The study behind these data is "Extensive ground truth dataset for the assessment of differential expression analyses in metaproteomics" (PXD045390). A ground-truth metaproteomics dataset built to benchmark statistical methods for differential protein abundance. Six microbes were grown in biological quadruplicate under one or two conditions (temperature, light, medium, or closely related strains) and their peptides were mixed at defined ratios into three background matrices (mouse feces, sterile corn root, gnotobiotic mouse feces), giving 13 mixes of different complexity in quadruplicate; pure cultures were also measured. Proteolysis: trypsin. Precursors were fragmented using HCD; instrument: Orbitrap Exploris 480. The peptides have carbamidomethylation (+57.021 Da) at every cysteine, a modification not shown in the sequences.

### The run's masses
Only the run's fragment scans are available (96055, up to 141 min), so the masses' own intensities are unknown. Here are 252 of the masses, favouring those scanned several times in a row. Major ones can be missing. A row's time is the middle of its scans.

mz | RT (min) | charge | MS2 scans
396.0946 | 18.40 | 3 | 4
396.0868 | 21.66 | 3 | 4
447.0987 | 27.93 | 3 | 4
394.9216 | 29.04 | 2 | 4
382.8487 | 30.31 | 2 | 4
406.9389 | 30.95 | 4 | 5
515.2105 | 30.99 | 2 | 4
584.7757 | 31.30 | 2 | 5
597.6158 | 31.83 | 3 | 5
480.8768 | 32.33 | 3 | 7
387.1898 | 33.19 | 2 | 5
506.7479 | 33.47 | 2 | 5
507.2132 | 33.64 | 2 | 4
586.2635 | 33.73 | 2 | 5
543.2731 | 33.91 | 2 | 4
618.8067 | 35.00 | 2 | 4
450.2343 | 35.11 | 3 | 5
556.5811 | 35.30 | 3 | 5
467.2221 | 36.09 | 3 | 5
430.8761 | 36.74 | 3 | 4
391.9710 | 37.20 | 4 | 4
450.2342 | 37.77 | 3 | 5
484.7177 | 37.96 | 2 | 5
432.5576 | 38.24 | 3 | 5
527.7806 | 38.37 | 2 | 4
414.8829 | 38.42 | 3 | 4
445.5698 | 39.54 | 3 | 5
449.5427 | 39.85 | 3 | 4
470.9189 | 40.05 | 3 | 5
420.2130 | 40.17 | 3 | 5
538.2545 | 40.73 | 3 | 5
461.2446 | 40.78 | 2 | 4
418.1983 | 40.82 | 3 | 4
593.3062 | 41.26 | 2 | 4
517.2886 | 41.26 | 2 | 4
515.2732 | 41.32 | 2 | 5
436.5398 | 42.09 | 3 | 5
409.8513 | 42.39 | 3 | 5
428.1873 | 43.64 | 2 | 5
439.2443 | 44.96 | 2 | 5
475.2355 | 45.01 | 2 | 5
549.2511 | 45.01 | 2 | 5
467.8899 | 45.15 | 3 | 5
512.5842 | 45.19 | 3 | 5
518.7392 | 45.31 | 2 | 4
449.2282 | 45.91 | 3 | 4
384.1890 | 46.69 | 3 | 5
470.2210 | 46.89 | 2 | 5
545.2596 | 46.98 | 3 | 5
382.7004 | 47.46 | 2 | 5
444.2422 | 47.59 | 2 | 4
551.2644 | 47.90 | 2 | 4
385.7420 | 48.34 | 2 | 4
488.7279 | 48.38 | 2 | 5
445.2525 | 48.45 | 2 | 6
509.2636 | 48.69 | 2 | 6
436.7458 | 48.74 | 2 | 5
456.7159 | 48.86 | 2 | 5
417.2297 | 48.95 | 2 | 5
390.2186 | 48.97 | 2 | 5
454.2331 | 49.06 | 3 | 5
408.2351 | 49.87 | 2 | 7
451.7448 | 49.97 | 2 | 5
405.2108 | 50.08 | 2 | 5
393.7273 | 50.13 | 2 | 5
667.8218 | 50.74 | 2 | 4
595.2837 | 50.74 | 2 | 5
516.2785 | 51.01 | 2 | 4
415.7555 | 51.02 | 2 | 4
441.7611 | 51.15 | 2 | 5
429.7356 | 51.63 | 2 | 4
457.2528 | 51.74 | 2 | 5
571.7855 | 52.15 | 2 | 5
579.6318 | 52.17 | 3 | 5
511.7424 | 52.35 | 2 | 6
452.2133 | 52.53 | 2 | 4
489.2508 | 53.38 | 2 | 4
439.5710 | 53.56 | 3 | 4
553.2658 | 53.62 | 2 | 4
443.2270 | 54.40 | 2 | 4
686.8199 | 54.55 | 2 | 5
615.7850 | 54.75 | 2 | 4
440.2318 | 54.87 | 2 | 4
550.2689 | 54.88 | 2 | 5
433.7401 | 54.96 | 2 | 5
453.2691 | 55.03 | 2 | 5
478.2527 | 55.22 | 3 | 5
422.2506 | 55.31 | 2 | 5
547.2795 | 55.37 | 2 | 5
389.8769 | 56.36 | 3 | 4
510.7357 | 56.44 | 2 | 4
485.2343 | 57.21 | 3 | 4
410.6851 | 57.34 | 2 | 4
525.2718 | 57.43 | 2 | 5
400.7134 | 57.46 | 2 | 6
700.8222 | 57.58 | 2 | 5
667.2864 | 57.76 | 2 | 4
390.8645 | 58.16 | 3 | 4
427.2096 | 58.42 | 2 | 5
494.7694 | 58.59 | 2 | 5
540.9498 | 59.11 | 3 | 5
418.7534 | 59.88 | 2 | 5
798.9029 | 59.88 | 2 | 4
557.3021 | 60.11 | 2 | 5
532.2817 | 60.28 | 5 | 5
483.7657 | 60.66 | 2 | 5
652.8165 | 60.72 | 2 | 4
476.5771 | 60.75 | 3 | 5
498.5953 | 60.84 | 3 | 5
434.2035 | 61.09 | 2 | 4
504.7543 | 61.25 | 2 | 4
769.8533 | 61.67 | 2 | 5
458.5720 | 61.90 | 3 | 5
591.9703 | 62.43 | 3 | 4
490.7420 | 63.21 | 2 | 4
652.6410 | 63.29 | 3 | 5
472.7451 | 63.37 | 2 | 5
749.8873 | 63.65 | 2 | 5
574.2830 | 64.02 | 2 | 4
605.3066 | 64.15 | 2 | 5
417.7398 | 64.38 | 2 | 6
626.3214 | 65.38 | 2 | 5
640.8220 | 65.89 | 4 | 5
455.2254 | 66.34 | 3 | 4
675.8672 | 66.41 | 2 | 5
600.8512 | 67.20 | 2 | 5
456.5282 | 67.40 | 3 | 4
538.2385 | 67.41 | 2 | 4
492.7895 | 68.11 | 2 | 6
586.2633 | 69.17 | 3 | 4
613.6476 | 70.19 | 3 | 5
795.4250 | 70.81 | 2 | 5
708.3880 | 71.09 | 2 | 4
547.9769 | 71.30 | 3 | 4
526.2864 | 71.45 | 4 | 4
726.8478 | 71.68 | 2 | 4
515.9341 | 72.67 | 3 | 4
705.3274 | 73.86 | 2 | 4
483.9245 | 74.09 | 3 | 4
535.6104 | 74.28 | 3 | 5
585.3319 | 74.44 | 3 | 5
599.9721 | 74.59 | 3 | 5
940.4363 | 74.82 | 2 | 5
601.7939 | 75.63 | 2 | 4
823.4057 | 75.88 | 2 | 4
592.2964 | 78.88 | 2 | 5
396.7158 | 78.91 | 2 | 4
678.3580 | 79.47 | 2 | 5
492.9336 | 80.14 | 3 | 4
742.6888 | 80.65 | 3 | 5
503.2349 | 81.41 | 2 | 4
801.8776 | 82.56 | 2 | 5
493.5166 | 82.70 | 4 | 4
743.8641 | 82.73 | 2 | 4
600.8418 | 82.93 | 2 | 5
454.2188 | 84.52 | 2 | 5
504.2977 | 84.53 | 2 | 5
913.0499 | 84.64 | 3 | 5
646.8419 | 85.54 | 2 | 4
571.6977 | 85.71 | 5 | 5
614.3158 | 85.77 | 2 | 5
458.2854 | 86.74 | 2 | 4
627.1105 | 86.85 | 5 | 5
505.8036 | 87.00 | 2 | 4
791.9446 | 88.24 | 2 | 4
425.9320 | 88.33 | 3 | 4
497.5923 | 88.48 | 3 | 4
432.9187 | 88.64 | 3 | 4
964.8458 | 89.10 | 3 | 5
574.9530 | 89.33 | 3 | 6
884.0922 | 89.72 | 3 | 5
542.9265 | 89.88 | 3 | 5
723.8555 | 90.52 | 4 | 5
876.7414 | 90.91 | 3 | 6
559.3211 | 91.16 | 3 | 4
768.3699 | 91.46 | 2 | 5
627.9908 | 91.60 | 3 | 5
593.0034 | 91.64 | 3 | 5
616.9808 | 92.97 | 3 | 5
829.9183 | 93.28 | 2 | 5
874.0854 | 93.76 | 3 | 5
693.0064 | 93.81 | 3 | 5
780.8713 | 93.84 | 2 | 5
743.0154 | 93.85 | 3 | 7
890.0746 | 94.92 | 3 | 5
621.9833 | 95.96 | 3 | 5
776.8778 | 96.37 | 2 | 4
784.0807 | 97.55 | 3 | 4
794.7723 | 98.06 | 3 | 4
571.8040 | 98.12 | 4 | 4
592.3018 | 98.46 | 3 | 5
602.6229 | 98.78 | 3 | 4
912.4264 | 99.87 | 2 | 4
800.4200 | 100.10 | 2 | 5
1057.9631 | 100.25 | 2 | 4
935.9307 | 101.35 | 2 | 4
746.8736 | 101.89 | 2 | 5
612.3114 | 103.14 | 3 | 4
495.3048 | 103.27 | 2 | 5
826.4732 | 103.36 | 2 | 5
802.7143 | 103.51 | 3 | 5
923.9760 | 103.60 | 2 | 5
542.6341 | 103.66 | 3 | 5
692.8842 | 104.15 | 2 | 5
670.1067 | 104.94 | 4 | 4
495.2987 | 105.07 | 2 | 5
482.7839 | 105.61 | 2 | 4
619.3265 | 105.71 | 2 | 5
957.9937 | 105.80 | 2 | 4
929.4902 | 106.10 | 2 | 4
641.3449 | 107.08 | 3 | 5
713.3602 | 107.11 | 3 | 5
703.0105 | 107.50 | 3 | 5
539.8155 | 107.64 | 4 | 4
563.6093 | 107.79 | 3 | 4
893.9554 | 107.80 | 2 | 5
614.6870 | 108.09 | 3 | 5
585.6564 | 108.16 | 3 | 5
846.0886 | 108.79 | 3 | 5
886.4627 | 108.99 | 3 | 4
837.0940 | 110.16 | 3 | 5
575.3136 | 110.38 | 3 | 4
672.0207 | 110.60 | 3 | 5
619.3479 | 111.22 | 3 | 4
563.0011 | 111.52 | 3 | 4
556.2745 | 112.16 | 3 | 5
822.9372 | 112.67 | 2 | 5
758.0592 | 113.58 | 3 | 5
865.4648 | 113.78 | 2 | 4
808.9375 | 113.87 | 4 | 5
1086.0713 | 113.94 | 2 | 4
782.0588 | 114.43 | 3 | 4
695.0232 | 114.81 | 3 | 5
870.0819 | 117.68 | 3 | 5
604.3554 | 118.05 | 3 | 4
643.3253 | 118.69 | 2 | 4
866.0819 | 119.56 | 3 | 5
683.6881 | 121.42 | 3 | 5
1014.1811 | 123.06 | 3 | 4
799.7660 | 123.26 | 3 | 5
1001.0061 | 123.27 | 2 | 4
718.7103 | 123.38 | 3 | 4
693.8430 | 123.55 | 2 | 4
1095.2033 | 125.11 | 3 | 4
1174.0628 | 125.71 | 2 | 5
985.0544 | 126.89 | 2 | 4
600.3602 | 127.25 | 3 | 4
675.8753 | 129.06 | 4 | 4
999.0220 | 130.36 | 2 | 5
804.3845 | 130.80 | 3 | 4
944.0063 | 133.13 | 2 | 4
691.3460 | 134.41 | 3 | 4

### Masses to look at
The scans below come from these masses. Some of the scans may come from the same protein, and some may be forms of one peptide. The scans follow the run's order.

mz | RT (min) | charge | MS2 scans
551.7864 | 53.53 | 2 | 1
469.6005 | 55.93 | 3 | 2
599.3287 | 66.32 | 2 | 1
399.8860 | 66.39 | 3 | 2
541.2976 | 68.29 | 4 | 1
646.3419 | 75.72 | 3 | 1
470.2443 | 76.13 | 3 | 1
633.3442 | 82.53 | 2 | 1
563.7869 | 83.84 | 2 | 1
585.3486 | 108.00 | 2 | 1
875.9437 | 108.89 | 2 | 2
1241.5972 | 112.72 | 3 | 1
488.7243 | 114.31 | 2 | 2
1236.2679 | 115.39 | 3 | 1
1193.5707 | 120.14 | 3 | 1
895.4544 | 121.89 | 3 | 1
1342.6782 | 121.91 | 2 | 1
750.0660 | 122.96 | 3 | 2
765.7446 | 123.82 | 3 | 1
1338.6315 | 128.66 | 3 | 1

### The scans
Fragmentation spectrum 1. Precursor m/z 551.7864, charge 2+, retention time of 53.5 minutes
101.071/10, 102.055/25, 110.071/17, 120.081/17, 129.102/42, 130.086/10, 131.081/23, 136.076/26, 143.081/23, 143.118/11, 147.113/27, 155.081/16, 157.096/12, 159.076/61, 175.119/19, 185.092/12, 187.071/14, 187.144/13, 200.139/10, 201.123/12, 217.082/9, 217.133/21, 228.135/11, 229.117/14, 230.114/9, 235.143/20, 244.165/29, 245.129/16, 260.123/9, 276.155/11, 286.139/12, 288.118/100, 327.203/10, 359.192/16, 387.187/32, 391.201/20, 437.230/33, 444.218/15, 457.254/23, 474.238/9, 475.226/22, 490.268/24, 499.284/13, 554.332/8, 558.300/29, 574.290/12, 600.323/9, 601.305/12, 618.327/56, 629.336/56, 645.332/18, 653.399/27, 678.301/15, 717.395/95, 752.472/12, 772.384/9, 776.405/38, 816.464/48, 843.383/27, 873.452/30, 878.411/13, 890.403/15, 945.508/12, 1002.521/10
Suggested sequence: AASPFATPNAR (almost certain)
What each peak is: [(120.08, "Imm-F"), (143.08, "b2"), (175.12, "y1"), (230.11, "b3"), (437.23, "y8 2+"), (457.25, "y4"), (474.24, "b5"), (558.30, "y5"), (629.34, "y6"), (776.41, "y7"), (873.45, "y8")]
Likely interfering peptide: TGEVVQVM[+15.9949]PK (2+), giving y1 147.11, b2 159.08, y2 244.17, b3 288.12, b4 387.19, y3 391.20, y4 490.27, y5 618.33, y6 717.40, y7 816.46, y8 945.51

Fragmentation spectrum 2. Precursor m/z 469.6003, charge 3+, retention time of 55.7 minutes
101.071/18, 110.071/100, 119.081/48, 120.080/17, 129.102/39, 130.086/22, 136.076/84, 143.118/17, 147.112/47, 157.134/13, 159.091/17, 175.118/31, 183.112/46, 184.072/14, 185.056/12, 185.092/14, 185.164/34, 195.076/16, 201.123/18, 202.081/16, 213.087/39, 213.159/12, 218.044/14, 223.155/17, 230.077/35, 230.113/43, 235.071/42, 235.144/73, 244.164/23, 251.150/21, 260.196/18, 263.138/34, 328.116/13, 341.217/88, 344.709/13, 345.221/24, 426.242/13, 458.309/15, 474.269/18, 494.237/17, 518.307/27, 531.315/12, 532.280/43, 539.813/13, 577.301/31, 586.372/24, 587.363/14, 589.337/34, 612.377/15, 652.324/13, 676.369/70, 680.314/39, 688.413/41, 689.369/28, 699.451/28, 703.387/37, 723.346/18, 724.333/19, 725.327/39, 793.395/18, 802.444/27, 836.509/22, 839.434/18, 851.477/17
Suggested sequence: TQVNQHLQIGIR (almost certain)
What each peak is: [(101.07, "Imm-Q"), (110.07, "Imm-H"), (175.12, "y1"), (213.09, "b2-NH3"), (230.11, "b2"), (345.22, "y3"), (458.31, "y4"), (474.27, "y8-NH3 2+"), (539.81, "y9 2+"), (586.37, "y5"), (589.34, "y10 2+"), (699.45, "y6"), (836.51, "y7")]

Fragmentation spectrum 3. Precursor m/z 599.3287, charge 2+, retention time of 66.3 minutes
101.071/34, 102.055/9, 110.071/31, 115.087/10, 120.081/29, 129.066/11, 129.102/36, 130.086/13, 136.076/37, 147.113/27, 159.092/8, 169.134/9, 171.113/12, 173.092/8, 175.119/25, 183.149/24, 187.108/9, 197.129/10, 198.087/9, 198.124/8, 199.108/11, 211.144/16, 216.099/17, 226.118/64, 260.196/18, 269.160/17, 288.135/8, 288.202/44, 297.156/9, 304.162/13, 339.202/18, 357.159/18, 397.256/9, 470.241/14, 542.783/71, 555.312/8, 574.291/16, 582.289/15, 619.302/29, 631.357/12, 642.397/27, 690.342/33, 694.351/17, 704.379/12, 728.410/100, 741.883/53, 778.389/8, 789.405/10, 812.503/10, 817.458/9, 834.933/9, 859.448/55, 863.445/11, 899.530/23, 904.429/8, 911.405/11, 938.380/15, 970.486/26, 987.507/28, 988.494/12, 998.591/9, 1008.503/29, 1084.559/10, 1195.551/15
Suggested sequence: LPQMPAYHLK (almost certain)
What each peak is: [(101.07, "Imm-Q"), (110.07, "Imm-H"), (129.10, "y1-H2O"), (130.09, "y1-NH3"), (136.08, "Imm-Y"), (147.11, "y1"), (183.15, "a2"), (211.14, "b2"), (260.20, "y2"), (339.20, "b3"), (357.16, "int(PQM)"), (397.26, "y3"), (470.24, "b4"), (542.78, "y9 2+"), (631.36, "y5"), (728.41, "y6"), (859.45, "y7"), (970.49, "y8-NH3"), (987.51, "y8"), (1084.56, "y9")]
Likely interfering peptide: AGSVPRPEVDVASEDIR (3+), giving b2 129.07, y1 175.12, b3 216.10, y2 288.20, y5 619.30, y6 690.34, y7 789.41, b10 1008.50

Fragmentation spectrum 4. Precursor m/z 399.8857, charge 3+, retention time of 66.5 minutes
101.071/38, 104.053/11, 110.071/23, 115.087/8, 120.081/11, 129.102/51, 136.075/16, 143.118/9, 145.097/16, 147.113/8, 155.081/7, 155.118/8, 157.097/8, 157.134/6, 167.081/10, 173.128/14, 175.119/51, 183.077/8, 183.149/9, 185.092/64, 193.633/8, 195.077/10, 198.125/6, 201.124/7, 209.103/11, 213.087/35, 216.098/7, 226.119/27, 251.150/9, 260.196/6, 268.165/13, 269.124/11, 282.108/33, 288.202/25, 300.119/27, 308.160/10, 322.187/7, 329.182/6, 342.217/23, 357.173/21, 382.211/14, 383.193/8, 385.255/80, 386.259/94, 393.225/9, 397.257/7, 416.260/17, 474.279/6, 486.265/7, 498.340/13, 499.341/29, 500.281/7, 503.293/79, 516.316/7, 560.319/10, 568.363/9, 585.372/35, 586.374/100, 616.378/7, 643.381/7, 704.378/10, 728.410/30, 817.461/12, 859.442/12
Same neutral mass as scan 3, at another charge and at about the same time. Shared peaks include scan 3's y1, y2, y3, y6 and y7.
Suggested sequence: LPQMPAYHLK (highly likely)
What each peak is: [(101.07, "Imm-Q"), (104.05, "Imm-M"), (110.07, "Imm-H"), (129.10, "y1-H2O"), (136.08, "Imm-Y"), (147.11, "y1"), (183.15, "a2"), (260.20, "y2"), (397.26, "y3"), (560.32, "y4"), (728.41, "y6"), (859.44, "y7")]
Likely interfering peptide: DPSLPIR (2+), giving y1 175.12, b2 213.09, y2 288.20, b3 300.12, y3 385.26, y4 498.34, y5 585.37

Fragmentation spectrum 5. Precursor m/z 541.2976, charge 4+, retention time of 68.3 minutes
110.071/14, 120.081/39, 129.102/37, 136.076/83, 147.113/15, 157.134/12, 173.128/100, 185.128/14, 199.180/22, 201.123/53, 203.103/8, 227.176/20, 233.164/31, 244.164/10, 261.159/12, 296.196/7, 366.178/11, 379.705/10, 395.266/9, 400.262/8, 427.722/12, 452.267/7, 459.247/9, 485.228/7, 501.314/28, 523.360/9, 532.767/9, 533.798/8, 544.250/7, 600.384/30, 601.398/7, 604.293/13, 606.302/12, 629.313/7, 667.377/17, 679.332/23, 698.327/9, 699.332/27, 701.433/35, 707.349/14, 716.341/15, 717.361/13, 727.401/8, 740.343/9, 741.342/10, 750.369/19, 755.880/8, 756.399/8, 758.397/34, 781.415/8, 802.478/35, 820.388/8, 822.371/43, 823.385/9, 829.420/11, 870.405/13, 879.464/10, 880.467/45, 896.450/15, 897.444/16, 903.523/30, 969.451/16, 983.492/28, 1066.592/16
Suggested sequence: LSYGHVTAPGIYTTTVTRPK (almost certain)
What each peak is: [(110.07, "Imm-H"), (129.10, "y1-H2O"), (136.08, "Imm-Y"), (147.11, "y1"), (173.13, "a2"), (201.12, "b2"), (203.10, "int(TT)"), (244.16, "y2"), (400.26, "y3"), (452.27, "y8 2+"), (501.31, "y4"), (533.80, "y9 2+"), (600.38, "y5"), (667.38, "y12 2+"), (701.43, "y6"), (802.48, "y7"), (829.42, "b8"), (903.52, "y8"), (983.49, "b10"), (1066.59, "y9")]
Likely interfering peptide: LLKEQDFAGYHFR (3+), giving b2 227.18, y3 459.25, y5 679.33, b6 727.40, y6 750.37

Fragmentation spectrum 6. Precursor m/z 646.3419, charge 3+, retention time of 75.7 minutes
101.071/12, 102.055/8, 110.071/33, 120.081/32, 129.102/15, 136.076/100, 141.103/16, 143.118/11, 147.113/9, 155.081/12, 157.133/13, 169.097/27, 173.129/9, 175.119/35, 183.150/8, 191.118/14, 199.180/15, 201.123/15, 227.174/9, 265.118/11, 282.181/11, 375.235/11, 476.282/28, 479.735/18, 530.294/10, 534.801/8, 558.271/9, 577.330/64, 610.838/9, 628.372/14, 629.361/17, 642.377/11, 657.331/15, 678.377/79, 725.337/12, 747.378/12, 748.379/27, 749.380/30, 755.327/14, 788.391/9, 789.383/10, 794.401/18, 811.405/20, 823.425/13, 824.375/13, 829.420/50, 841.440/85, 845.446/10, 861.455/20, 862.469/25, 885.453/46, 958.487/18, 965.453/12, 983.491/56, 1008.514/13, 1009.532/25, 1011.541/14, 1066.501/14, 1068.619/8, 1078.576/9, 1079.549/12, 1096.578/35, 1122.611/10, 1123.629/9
Against scan 5, the neutral mass is about 225.16 Da lighter. The peaks in common include that scan's b2, b8 and b10. Moved by the same mass: that scan's y5 to 375.24 (y3 here), y6 to 476.28 (y4 here), y7 to 577.33 (y5 here), y8 to 678.38 (y6 here), y9 to 841.44 (y7 here).
Suggested sequence: LSYGHVTAPGIYTTTVTR (almost certain)
What each peak is: [(110.07, "Imm-H"), (136.08, "Imm-Y"), (141.10, "int(AP-CO)"), (155.08, "int(PG)"), (169.10, "int(AP)"), (173.13, "a2"), (175.12, "y1"), (201.12, "b2"), (265.12, "int(YT)"), (375.24, "y3"), (476.28, "y4"), (558.27, "b5"), (577.33, "y5"), (657.33, "b6"), (678.38, "y6"), (811.41, "b8-H2O"), (823.43, "y7-H2O"), (829.42, "b8"), (841.44, "y7"), (983.49, "b10"), (1011.54, "y9"), (1078.58, "b11-H2O"), (1096.58, "b11")]

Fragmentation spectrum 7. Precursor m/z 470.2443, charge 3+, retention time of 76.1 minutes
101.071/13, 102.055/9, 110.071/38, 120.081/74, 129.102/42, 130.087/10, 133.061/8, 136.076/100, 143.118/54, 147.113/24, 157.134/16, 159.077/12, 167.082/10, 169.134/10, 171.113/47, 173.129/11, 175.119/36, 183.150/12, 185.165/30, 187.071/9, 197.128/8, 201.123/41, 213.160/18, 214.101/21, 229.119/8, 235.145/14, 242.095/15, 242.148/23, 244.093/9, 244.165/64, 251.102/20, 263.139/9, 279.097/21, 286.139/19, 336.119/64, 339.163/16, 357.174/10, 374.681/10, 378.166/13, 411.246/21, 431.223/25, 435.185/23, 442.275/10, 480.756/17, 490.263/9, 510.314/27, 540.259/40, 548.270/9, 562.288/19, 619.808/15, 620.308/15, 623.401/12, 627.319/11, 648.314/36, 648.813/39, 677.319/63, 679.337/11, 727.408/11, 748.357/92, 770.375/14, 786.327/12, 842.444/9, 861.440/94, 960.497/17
Suggested sequence: LGDYVLAHAYMR (highly likely)
What each peak is: [(110.07, "Imm-H"), (136.08, "Imm-Y"), (143.12, "a2"), (171.11, "b2"), (175.12, "y1"), (185.17, "int(VL-CO)"), (213.16, "int(VL)"), (235.15, "int(YV-CO)"), (251.10, "int(DY-CO)"), (263.14, "int(YV)"), (279.10, "int(DY)"), (286.14, "b3"), (336.12, "int(GDY)"), (339.16, "y5 2+"), (374.68, "y6 2+"), (378.17, "int(DYV)"), (431.22, "y7 2+"), (435.19, "int(GDYV)"), (480.76, "y8 2+"), (540.26, "y4"), (548.27, "b5"), (562.29, "y9 2+"), (619.81, "y10 2+"), (620.31, "y10 2+ isotope"), (648.31, "y11 2+"), (648.81, "y11 2+ isotope"), (677.32, "y5"), (748.36, "y6"), (861.44, "y7")]

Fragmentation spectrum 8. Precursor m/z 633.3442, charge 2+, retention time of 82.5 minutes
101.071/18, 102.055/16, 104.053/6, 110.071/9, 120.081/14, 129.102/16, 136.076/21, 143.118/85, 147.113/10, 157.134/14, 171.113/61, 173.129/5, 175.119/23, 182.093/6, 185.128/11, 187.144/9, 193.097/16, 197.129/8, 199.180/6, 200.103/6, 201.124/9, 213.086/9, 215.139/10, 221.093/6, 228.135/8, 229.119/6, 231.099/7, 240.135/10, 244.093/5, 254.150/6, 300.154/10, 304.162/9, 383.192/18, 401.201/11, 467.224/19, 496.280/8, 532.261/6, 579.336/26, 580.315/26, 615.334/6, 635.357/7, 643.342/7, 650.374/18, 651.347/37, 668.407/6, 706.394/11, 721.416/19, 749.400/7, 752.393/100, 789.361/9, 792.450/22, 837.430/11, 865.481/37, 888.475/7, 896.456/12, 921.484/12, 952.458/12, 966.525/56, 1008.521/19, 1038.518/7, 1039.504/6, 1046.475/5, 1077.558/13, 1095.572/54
Suggested sequence: AVETLTALYER (highly likely)
What each peak is: [(102.06, "Imm-E"), (136.08, "Imm-Y"), (143.12, "a2"), (157.13, "int(AL-CO)"), (171.11, "b2"), (175.12, "y1"), (185.13, "int(AL)"), (187.14, "int(TL-CO)"), (197.13, "int(TL-H2O)"), (201.12, "int(VE-CO)"), (213.09, "int(ET-H2O)"), (215.14, "int(TL)"), (229.12, "int(VE)"), (231.10, "int(ET)"), (300.15, "b3"), (304.16, "y2"), (383.19, "b4-H2O"), (401.20, "b4"), (467.22, "y3"), (496.28, "b5-H2O"), (580.32, "y4"), (615.33, "b6"), (651.35, "y5"), (752.39, "y6"), (865.48, "y7"), (966.53, "y8"), (1077.56, "y9-H2O"), (1095.57, "y9")]

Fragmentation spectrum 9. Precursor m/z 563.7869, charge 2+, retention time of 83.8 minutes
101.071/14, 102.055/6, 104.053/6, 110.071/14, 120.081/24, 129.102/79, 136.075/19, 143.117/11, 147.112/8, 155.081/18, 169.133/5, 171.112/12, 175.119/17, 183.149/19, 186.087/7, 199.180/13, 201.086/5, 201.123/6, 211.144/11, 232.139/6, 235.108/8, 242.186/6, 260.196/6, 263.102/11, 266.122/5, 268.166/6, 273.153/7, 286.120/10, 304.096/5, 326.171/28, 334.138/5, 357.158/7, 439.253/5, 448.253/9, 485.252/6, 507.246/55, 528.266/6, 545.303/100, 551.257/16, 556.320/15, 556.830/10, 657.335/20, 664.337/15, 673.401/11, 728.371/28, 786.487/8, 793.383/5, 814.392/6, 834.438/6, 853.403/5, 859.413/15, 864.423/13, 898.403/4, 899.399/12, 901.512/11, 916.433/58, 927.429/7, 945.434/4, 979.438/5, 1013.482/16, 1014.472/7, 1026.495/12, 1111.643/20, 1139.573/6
Suggested sequence: LPGMATAFYR (almost certain)
What each peak is: [(104.05, "Imm-M"), (120.08, "Imm-F"), (136.08, "Imm-Y"), (175.12, "y1"), (183.15, "a2"), (211.14, "b2"), (268.17, "b3"), (286.12, "int(PGM)"), (357.16, "int(PGMA)"), (485.25, "y3"), (507.25, "y9 2+"), (657.34, "y5"), (728.37, "y6"), (859.41, "y7"), (899.40, "y8-NH3"), (916.43, "y8"), (1013.48, "y9")]
Likely interfering peptide: LGQEAIHQYVPLDLKPSVSR (4+), giving b2 171.11, y4 448.25, y5 545.30, y6 673.40, y7 786.49, y8 901.51, y10 1111.64

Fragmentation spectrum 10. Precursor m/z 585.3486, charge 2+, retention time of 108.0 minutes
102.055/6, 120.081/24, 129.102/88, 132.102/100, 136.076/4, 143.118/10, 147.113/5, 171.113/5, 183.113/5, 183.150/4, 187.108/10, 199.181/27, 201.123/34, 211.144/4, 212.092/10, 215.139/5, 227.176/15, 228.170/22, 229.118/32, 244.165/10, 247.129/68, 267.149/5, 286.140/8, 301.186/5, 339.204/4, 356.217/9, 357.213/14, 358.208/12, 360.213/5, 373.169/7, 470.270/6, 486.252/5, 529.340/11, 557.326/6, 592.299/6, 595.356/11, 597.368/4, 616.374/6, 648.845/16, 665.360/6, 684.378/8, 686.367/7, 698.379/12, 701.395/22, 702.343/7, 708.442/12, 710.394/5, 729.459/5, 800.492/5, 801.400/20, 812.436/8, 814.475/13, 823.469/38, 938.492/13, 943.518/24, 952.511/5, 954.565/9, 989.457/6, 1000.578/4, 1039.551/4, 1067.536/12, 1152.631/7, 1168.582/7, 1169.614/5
Suggested sequence: LIEIGDALLGR (highly likely)
What each peak is: [(102.06, "Imm-E"), (199.18, "a2"), (227.18, "b2"), (356.22, "b3"), (529.34, "y5"), (701.40, "y7"), (814.48, "y8"), (943.52, "y9")]
Likely interfering peptide: VKESLEDPERLVLDL (3+), giving y1 132.10, b2 228.17, y2 247.13, b3 357.21, y3 360.21, b5 557.33, b6 686.37, b7 801.40, y8 954.57

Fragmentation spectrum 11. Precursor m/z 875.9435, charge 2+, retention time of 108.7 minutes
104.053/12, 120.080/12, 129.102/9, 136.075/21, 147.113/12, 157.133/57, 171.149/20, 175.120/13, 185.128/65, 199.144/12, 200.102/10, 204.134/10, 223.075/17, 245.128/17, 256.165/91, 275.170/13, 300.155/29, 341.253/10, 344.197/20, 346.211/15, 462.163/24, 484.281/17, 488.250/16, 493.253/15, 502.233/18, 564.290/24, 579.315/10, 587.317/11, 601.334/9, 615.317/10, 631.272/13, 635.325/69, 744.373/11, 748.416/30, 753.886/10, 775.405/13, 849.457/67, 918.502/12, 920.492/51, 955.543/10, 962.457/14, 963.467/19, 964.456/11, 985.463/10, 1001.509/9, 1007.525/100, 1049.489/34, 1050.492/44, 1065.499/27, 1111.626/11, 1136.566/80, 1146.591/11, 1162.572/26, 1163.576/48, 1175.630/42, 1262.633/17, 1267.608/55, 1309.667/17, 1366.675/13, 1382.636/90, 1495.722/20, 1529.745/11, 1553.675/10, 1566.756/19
Suggested sequence: AIALDMESATIAANGFR (almost certain)
What each peak is: [(104.05, "Imm-M"), (120.08, "Imm-F"), (157.13, "a2"), (175.12, "y1"), (185.13, "b2"), (256.17, "b3"), (300.16, "int(ALD)"), (484.28, "b5"), (493.25, "y4"), (564.29, "y5"), (615.32, "b6"), (635.33, "y6"), (748.42, "y7"), (849.46, "y8"), (920.49, "y9"), (985.46, "b10-H2O"), (1007.53, "y10"), (1136.57, "y11"), (1267.61, "y12"), (1382.64, "y13"), (1495.72, "y14"), (1566.76, "y15")]

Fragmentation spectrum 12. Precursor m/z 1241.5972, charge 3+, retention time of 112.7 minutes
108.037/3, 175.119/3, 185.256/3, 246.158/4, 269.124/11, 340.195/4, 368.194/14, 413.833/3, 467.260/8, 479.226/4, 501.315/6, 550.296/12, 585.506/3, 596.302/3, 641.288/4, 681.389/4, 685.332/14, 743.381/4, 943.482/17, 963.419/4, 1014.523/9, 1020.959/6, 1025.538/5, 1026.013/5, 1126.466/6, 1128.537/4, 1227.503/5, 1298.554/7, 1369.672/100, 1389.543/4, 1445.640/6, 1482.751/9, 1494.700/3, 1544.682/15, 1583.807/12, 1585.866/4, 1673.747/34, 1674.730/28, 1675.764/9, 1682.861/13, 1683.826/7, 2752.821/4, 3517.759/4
Suggested sequence: KLM[+15.9949]AEDSDGYTAFVEPGNVVTLPGSNAPETDAALAR (highly likely)
What each peak is: [(175.12, "y1"), (246.16, "y2"), (269.12, "int(PGN)"), (368.19, "int(PGNV)"), (467.26, "int(PGNVV)"), (501.32, "y5"), (685.33, "y14 2+"), (943.48, "y9"), (963.42, "b9"), (1014.52, "y10"), (1020.96, "b19 2+"), (1025.54, "y21 2+"), (1126.47, "b10"), (1227.50, "b11"), (1298.55, "b12"), (1369.67, "y14"), (1445.64, "b13"), (1482.75, "y15"), (1494.70, "b29-H2O 2+"), (1544.68, "b14"), (1583.81, "y16"), (1673.75, "b15"), (1682.86, "y17")]

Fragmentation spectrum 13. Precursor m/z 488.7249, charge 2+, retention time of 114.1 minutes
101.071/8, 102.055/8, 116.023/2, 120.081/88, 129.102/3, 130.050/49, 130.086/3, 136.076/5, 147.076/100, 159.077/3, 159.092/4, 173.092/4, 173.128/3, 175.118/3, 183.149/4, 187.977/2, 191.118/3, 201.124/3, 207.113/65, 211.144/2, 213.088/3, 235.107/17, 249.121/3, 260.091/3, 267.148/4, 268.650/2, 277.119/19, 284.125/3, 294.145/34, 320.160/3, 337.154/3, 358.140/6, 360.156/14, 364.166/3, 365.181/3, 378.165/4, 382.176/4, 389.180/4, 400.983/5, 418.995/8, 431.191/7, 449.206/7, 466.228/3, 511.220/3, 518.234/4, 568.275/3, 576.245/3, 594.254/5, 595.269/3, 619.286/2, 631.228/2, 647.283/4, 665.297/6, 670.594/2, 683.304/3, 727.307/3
Suggested sequence: SFFETAFQ (almost certain)
What each peak is: [(101.07, "Imm-Q"), (102.06, "Imm-E"), (120.08, "Imm-F"), (130.05, "y1-NH3"), (147.08, "y1"), (173.09, "int(TA)"), (207.11, "a2"), (235.11, "b2"), (277.12, "y2-NH3"), (294.15, "y2"), (320.16, "int(TAF)"), (360.16, "int(FET-H2O)"), (364.17, "b3-H2O"), (365.18, "y3"), (378.17, "int(FET)"), (382.18, "b3"), (449.21, "y4-NH3"), (466.23, "y4"), (511.22, "b4"), (594.25, "b5-H2O"), (595.27, "y5"), (665.30, "b6-H2O"), (683.30, "b6")]

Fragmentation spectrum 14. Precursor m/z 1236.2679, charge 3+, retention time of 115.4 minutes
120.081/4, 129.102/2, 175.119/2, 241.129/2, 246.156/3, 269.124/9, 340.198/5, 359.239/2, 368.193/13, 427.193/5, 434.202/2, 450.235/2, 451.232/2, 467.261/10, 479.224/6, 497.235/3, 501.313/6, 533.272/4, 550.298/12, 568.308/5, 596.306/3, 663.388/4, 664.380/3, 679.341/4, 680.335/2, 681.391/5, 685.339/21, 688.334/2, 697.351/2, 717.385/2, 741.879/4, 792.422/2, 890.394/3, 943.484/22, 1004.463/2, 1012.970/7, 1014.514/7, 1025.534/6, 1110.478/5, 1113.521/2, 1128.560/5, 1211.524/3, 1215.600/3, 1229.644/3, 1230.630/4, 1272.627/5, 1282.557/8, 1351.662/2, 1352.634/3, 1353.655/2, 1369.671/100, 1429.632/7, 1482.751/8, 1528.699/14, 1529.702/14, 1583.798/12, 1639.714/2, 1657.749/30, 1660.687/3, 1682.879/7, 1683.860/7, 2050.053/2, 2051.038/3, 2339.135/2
Compared with scan 12, this peptide measures about 15.99 Da lighter. The peaks in common include that scan's y9, y10, y14, y14 2+, y15, y16, y17 and y21 2+. Moved by the same mass: that scan's b10 to 1110.48, b11 to 1211.52, b12 to 1282.56, b13 to 1429.63, b14 to 1528.70.
Suggested sequence: KLMAEDSDGYTAFVEPGNVVTLPGSNAPETDAALAR (almost certain)
What each peak is: [(120.08, "Imm-F"), (175.12, "y1"), (246.16, "y2"), (269.12, "int(PGN)"), (359.24, "y3"), (368.19, "int(PGNV)"), (427.19, "int(PGSNA)"), (467.26, "int(PGNVV)"), (501.31, "y5"), (568.31, "int(PGNVVT)"), (685.34, "y14 2+"), (688.33, "b6"), (717.39, "y7"), (741.88, "y15 2+"), (890.39, "b8"), (943.48, "y9"), (1004.46, "b19-NH3 2+"), (1012.97, "b19 2+"), (1014.51, "y10"), (1025.53, "y21 2+"), (1110.48, "b10"), (1128.56, "y11"), (1211.52, "b11"), (1215.60, "y12"), (1272.63, "y13"), (1282.56, "b12"), (1351.66, "y14-H2O"), (1352.63, "y14-NH3"), (1369.67, "y14"), (1429.63, "b13"), (1482.75, "y15"), (1528.70, "b14"), (1529.70, "b14 isotope"), (1583.80, "y16"), (1639.71, "b15-H2O"), (1657.75, "b15"), (1682.88, "y17"), (2050.05, "y21")]

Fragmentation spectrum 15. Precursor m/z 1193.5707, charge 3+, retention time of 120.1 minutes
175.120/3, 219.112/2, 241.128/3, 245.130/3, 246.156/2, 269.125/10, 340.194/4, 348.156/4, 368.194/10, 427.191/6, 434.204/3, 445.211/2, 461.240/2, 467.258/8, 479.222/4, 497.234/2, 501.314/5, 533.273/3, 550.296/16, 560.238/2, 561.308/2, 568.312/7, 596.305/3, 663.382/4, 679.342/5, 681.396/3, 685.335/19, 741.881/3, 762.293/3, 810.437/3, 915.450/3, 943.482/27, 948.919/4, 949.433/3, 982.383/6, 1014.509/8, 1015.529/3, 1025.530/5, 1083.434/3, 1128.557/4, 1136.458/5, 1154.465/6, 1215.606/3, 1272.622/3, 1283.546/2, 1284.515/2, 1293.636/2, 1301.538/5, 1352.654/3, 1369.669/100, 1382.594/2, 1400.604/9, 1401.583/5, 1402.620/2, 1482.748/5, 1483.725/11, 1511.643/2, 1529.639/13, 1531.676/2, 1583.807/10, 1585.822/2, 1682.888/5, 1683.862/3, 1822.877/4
Compared with scan 14, this peptide measures about 128.09 Da lighter. The peaks in common include scan 14's y13, y14, y14 2+, y15, y15 2+, y16, y17 and y21 2+. Shifted by that mass: scan 14's b6 to 560.24 (b5 here), b8 to 762.29 (b7 here), b10 to 982.38 (b9 here), b11 to 1083.43 (b10 here), b12 to 1154.47 (b11 here).
Suggested sequence: LMAEDSDGYTAFVEPGNVVTLPGSNAPETDAALAR (almost certain)
What each peak is: [(175.12, "y1"), (219.11, "int(AF)"), (245.13, "b2"), (246.16, "y2"), (269.13, "int(PGN)"), (368.19, "int(PGNV)"), (427.19, "int(PGSNA)"), (445.21, "b4"), (467.26, "int(PGNVV)"), (501.31, "y5"), (560.24, "b5"), (568.31, "int(PGNVVT)"), (685.34, "y14 2+"), (741.88, "y15 2+"), (762.29, "b7"), (943.48, "y9"), (982.38, "b9"), (1014.51, "y10"), (1025.53, "y21 2+"), (1083.43, "b10"), (1128.56, "y11"), (1136.46, "b11-H2O"), (1154.47, "b11"), (1215.61, "y12"), (1272.62, "y13"), (1283.55, "b12-H2O"), (1301.54, "b12"), (1352.65, "y14-NH3"), (1369.67, "y14"), (1382.59, "b13-H2O"), (1400.60, "b13"), (1482.75, "y15"), (1511.64, "b14-H2O"), (1529.64, "b14"), (1583.81, "y16"), (1682.89, "y17")]

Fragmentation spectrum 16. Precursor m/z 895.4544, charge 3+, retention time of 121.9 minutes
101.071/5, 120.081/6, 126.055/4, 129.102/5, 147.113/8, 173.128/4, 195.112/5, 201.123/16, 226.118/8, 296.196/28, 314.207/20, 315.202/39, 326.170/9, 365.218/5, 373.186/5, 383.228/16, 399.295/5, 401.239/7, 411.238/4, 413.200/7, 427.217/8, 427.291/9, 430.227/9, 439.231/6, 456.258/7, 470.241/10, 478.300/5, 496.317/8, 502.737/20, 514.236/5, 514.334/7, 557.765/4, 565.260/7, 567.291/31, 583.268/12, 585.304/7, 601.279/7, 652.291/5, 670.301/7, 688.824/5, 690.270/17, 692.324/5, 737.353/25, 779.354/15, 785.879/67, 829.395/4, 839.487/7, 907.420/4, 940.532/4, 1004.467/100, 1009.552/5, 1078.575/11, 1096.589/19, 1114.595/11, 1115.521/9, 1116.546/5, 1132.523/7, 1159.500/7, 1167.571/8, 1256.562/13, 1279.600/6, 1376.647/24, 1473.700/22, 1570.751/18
Suggested sequence: ISLLSPLDTSSPPPFQPQSFDDPAK (almost certain)
What each peak is: [(101.07, "Imm-Q"), (120.08, "Imm-F"), (129.10, "y1-H2O"), (147.11, "y1"), (173.13, "a2"), (195.11, "int(PP)"), (201.12, "b2"), (226.12, "int(QP)"), (296.20, "b3-H2O"), (314.21, "b3"), (315.20, "y3"), (326.17, "int(PLD)"), (373.19, "int(PFQ)"), (399.30, "a4"), (401.24, "int(SLLS)"), (413.20, "y4-NH3"), (427.22, "int(PLDT)"), (427.29, "b4"), (430.23, "y4"), (439.23, "int(PPPF)"), (470.24, "int(PPFQ)"), (496.32, "b5-H2O"), (502.74, "y9 2+"), (557.77, "y10-H2O 2+"), (567.29, "int(PPPFQ)"), (601.28, "int(PLDTSS)"), (688.82, "y12 2+"), (690.27, "int(PQSFDD)"), (692.32, "y6"), (737.35, "y13 2+"), (779.35, "y7"), (785.88, "y14 2+"), (829.40, "y15 2+"), (839.49, "b8"), (907.42, "y8"), (940.53, "b9"), (1004.47, "y9"), (1009.55, "b10-H2O"), (1096.59, "b11-H2O"), (1114.60, "b11"), (1132.52, "y10"), (1279.60, "y11"), (1376.65, "y12"), (1473.70, "y13"), (1570.75, "y14")]

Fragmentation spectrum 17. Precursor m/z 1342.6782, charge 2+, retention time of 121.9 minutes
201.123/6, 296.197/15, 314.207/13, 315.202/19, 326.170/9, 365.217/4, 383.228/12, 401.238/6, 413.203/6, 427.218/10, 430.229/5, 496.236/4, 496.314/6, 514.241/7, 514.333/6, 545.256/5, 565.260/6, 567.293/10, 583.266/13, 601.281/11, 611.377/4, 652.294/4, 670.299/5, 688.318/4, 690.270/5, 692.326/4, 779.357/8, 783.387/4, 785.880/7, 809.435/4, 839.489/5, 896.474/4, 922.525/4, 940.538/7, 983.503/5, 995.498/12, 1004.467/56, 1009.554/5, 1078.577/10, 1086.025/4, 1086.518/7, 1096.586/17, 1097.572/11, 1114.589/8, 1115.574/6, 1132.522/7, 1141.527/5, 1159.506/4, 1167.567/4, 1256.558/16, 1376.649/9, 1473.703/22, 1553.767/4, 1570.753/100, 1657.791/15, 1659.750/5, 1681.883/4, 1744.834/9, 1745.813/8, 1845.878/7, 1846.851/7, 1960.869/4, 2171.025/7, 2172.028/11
The same neutral mass as scan 16, in a different charge state and at about the same time. The peaks in common include scan 16's y6, y7, y9, y10, y12, y13, y14 and y14 2+.
Suggested sequence: ISLLSPLDTSSPPPFQPQSFDDPAK (highly likely)
What each peak is: [(201.12, "b2"), (296.20, "b3-H2O"), (314.21, "b3"), (315.20, "y3"), (326.17, "int(PLD)"), (401.24, "int(SLLS)"), (413.20, "y4-NH3"), (427.22, "int(PLDT)"), (430.23, "y4"), (496.31, "b5-H2O"), (545.26, "y5"), (567.29, "int(PPPFQ)"), (601.28, "int(PLDTSS)"), (611.38, "b6"), (690.27, "int(PQSFDD)"), (692.33, "y6"), (779.36, "y7"), (785.88, "y14 2+"), (839.49, "b8"), (922.53, "b9-H2O"), (940.54, "b9"), (1004.47, "y9"), (1009.55, "b10-H2O"), (1086.03, "y20 2+"), (1086.52, "y20 2+ isotope"), (1096.59, "b11-H2O"), (1114.59, "b11"), (1132.52, "y10"), (1376.65, "y12"), (1473.70, "y13"), (1570.75, "y14"), (1657.79, "y15"), (1744.83, "y16"), (1845.88, "y17"), (2171.03, "y20"), (2172.03, "y20 isotope")]

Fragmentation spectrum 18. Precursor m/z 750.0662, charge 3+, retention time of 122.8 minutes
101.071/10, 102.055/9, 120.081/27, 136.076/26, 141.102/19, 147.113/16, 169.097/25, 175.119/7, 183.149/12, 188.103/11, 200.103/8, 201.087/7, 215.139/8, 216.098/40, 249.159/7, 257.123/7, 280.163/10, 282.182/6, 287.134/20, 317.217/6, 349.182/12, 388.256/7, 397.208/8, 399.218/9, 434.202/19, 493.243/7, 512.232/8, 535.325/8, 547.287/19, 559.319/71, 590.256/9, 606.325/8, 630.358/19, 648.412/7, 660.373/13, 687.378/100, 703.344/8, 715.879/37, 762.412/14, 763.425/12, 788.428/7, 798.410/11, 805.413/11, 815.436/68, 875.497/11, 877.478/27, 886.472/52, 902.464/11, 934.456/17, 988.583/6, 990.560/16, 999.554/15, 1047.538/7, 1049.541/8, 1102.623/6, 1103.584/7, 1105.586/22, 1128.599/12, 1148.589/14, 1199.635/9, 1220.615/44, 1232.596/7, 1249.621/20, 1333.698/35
Suggested sequence: NTAFLIQNFAELAQGAPISSR (almost certain)
What each peak is: [(101.07, "Imm-Q"), (102.06, "Imm-E"), (120.08, "Imm-F"), (141.10, "int(AP-CO)"), (169.10, "int(AP)"), (175.12, "y1"), (188.10, "a2"), (200.10, "int(AQ)"), (201.09, "int(AE)"), (216.10, "b2"), (257.12, "int(AQG)"), (280.16, "y5 2+"), (282.18, "int(API)"), (287.13, "b3"), (349.18, "y3"), (399.22, "y8-H2O 2+"), (434.20, "b4"), (547.29, "b5"), (559.32, "y5"), (630.36, "y6"), (660.37, "b6"), (687.38, "y7"), (788.43, "b7"), (798.41, "y8-NH3"), (815.44, "y8"), (886.47, "y9"), (902.46, "b8"), (999.55, "y10"), (1049.54, "b9"), (1128.60, "y11"), (1199.64, "y12"), (1232.60, "b11-NH3"), (1249.62, "b11")]

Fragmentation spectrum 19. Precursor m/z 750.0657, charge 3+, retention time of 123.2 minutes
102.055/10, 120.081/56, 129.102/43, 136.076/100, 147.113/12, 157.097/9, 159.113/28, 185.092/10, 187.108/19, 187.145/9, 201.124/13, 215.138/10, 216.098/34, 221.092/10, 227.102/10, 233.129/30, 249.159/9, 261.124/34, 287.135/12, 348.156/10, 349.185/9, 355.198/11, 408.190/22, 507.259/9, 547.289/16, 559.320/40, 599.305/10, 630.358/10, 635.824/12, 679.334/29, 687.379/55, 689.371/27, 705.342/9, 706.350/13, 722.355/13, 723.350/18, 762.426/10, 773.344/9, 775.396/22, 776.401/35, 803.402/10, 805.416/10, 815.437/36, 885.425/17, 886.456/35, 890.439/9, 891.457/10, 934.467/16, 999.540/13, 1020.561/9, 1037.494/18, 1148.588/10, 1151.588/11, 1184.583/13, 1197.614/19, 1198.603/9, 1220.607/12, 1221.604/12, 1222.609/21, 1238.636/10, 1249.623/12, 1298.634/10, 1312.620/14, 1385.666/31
Same precursor as scan 18 and at about the same time. The peaks in common include that scan's b3, b5, b11, y3, y5, y6, y7 and y8.
Suggested sequence: NTAFLIQNFAELAQGAPISSR (highly likely)
What each peak is: [(102.06, "Imm-E"), (120.08, "Imm-F"), (216.10, "b2"), (287.14, "b3"), (348.16, "int(FAE)"), (349.19, "y3"), (547.29, "b5"), (559.32, "y5"), (630.36, "y6"), (687.38, "y7"), (815.44, "y8"), (1249.62, "b11")]

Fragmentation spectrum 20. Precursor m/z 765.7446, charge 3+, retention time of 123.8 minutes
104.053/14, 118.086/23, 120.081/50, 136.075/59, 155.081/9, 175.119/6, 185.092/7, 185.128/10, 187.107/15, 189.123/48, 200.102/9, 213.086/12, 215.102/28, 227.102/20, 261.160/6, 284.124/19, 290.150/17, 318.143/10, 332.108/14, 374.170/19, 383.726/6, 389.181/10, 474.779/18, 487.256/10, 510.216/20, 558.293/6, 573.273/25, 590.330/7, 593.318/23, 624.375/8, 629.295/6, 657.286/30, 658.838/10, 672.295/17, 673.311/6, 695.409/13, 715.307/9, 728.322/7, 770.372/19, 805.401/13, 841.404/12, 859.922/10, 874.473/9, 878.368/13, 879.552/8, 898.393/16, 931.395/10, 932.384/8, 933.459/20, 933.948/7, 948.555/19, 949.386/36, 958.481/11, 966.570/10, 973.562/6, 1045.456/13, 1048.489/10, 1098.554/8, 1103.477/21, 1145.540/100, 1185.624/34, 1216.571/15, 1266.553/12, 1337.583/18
Suggested sequence: SPAAALIAALSLAPDQSEETLAR (highly likely)
What each peak is: [(175.12, "y1"), (185.09, "b2"), (284.12, "int(APD)"), (573.27, "y10 2+"), (624.38, "b7"), (695.41, "b8"), (805.40, "y7"), (933.46, "y8"), (948.56, "b11-H2O"), (966.57, "b11"), (1048.49, "y9"), (1145.54, "y10"), (1216.57, "y11")]

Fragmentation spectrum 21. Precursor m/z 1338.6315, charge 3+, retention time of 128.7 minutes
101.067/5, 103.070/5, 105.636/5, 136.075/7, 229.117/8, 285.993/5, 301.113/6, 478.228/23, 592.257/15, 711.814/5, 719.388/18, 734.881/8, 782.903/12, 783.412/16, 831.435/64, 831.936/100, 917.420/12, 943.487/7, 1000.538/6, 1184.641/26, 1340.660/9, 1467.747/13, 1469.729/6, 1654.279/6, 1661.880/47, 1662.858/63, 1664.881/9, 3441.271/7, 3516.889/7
Suggested sequence: DIFDTPDLNTTDDEIANGEYIPPPGEPSPLAPFTAQR (highly likely)
What each peak is: [(136.08, "Imm-Y"), (229.12, "b2"), (301.11, "int(NGE)"), (478.23, "int(PPPGE)"), (592.26, "b5"), (719.39, "y6"), (782.90, "y15 2+"), (831.44, "y16 2+"), (831.94, "y16 2+ isotope"), (917.42, "b8"), (1000.54, "y9"), (1184.64, "y11"), (1467.75, "y14"), (1654.28, "y31-H2O 2+"), (1661.88, "y16")]

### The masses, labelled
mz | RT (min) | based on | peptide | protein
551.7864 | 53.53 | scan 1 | AASPFATPNAR | Protein tyrosine phosphatase (Q1MJ42)
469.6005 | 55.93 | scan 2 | TQVNQHLQIGIR | amn
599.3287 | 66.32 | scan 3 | LPQMPAYHLK | amn
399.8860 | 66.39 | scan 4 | LPQMPAYHLK | amn
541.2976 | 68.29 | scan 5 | LSYGHVTAPGIYTTTVTRPK | amn
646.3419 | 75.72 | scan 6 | LSYGHVTAPGIYTTTVTR | amn
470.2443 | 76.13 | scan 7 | LGDYVLAHAYMR | amn
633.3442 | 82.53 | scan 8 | AVETLTALYER | amn
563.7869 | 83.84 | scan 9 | LPGMATAFYR | amn
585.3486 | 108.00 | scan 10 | LIEIGDALLGR | Protein tyrosine phosphatase (Q1MJ42)
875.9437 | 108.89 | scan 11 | AIALDMESATIAANGFR | amn
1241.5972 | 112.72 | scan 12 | KLM[+15.9949]AEDSDGYTAFVEPGNVVTLPGSNAPETDAALAR | amn
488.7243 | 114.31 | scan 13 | SFFETAFQ | amn
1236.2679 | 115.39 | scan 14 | KLMAEDSDGYTAFVEPGNVVTLPGSNAPETDAALAR | amn
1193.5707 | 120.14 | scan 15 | LMAEDSDGYTAFVEPGNVVTLPGSNAPETDAALAR | amn
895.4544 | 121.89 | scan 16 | ISLLSPLDTSSPPPFQPQSFDDPAK | amn
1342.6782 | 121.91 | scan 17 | ISLLSPLDTSSPPPFQPQSFDDPAK | amn
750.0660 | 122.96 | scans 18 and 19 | NTAFLIQNFAELAQGAPISSR | amn
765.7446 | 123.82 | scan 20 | SPAAALIAALSLAPDQSEETLAR | Protein tyrosine phosphatase (Q1MJ42)
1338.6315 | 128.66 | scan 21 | DIFDTPDLNTTDDEIANGEYIPPPGEPSPLAPFTAQR | amn

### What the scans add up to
- Scans 1, 10 and 20: 3 peptides of Protein tyrosine phosphatase (RL1523, Q1MJ42, Rhizobium johnstonii). These scans cover residues 96-118 and 122-143 of its 176 residues.
- Scans 2, 3, 4, 5, 6, 7, 8, 9, 11, 12, 13, 14, 15, 16, 17, 18, 19 and 21: 14 peptides of AMP nucleosidase (amn, Q1MJ87, Rhizobium johnstonii). These scans cover residues 5-61, 83-102, 158-194, 235-280, 329-340, 414-430, 452-473 and 493-500 of its 500 residues.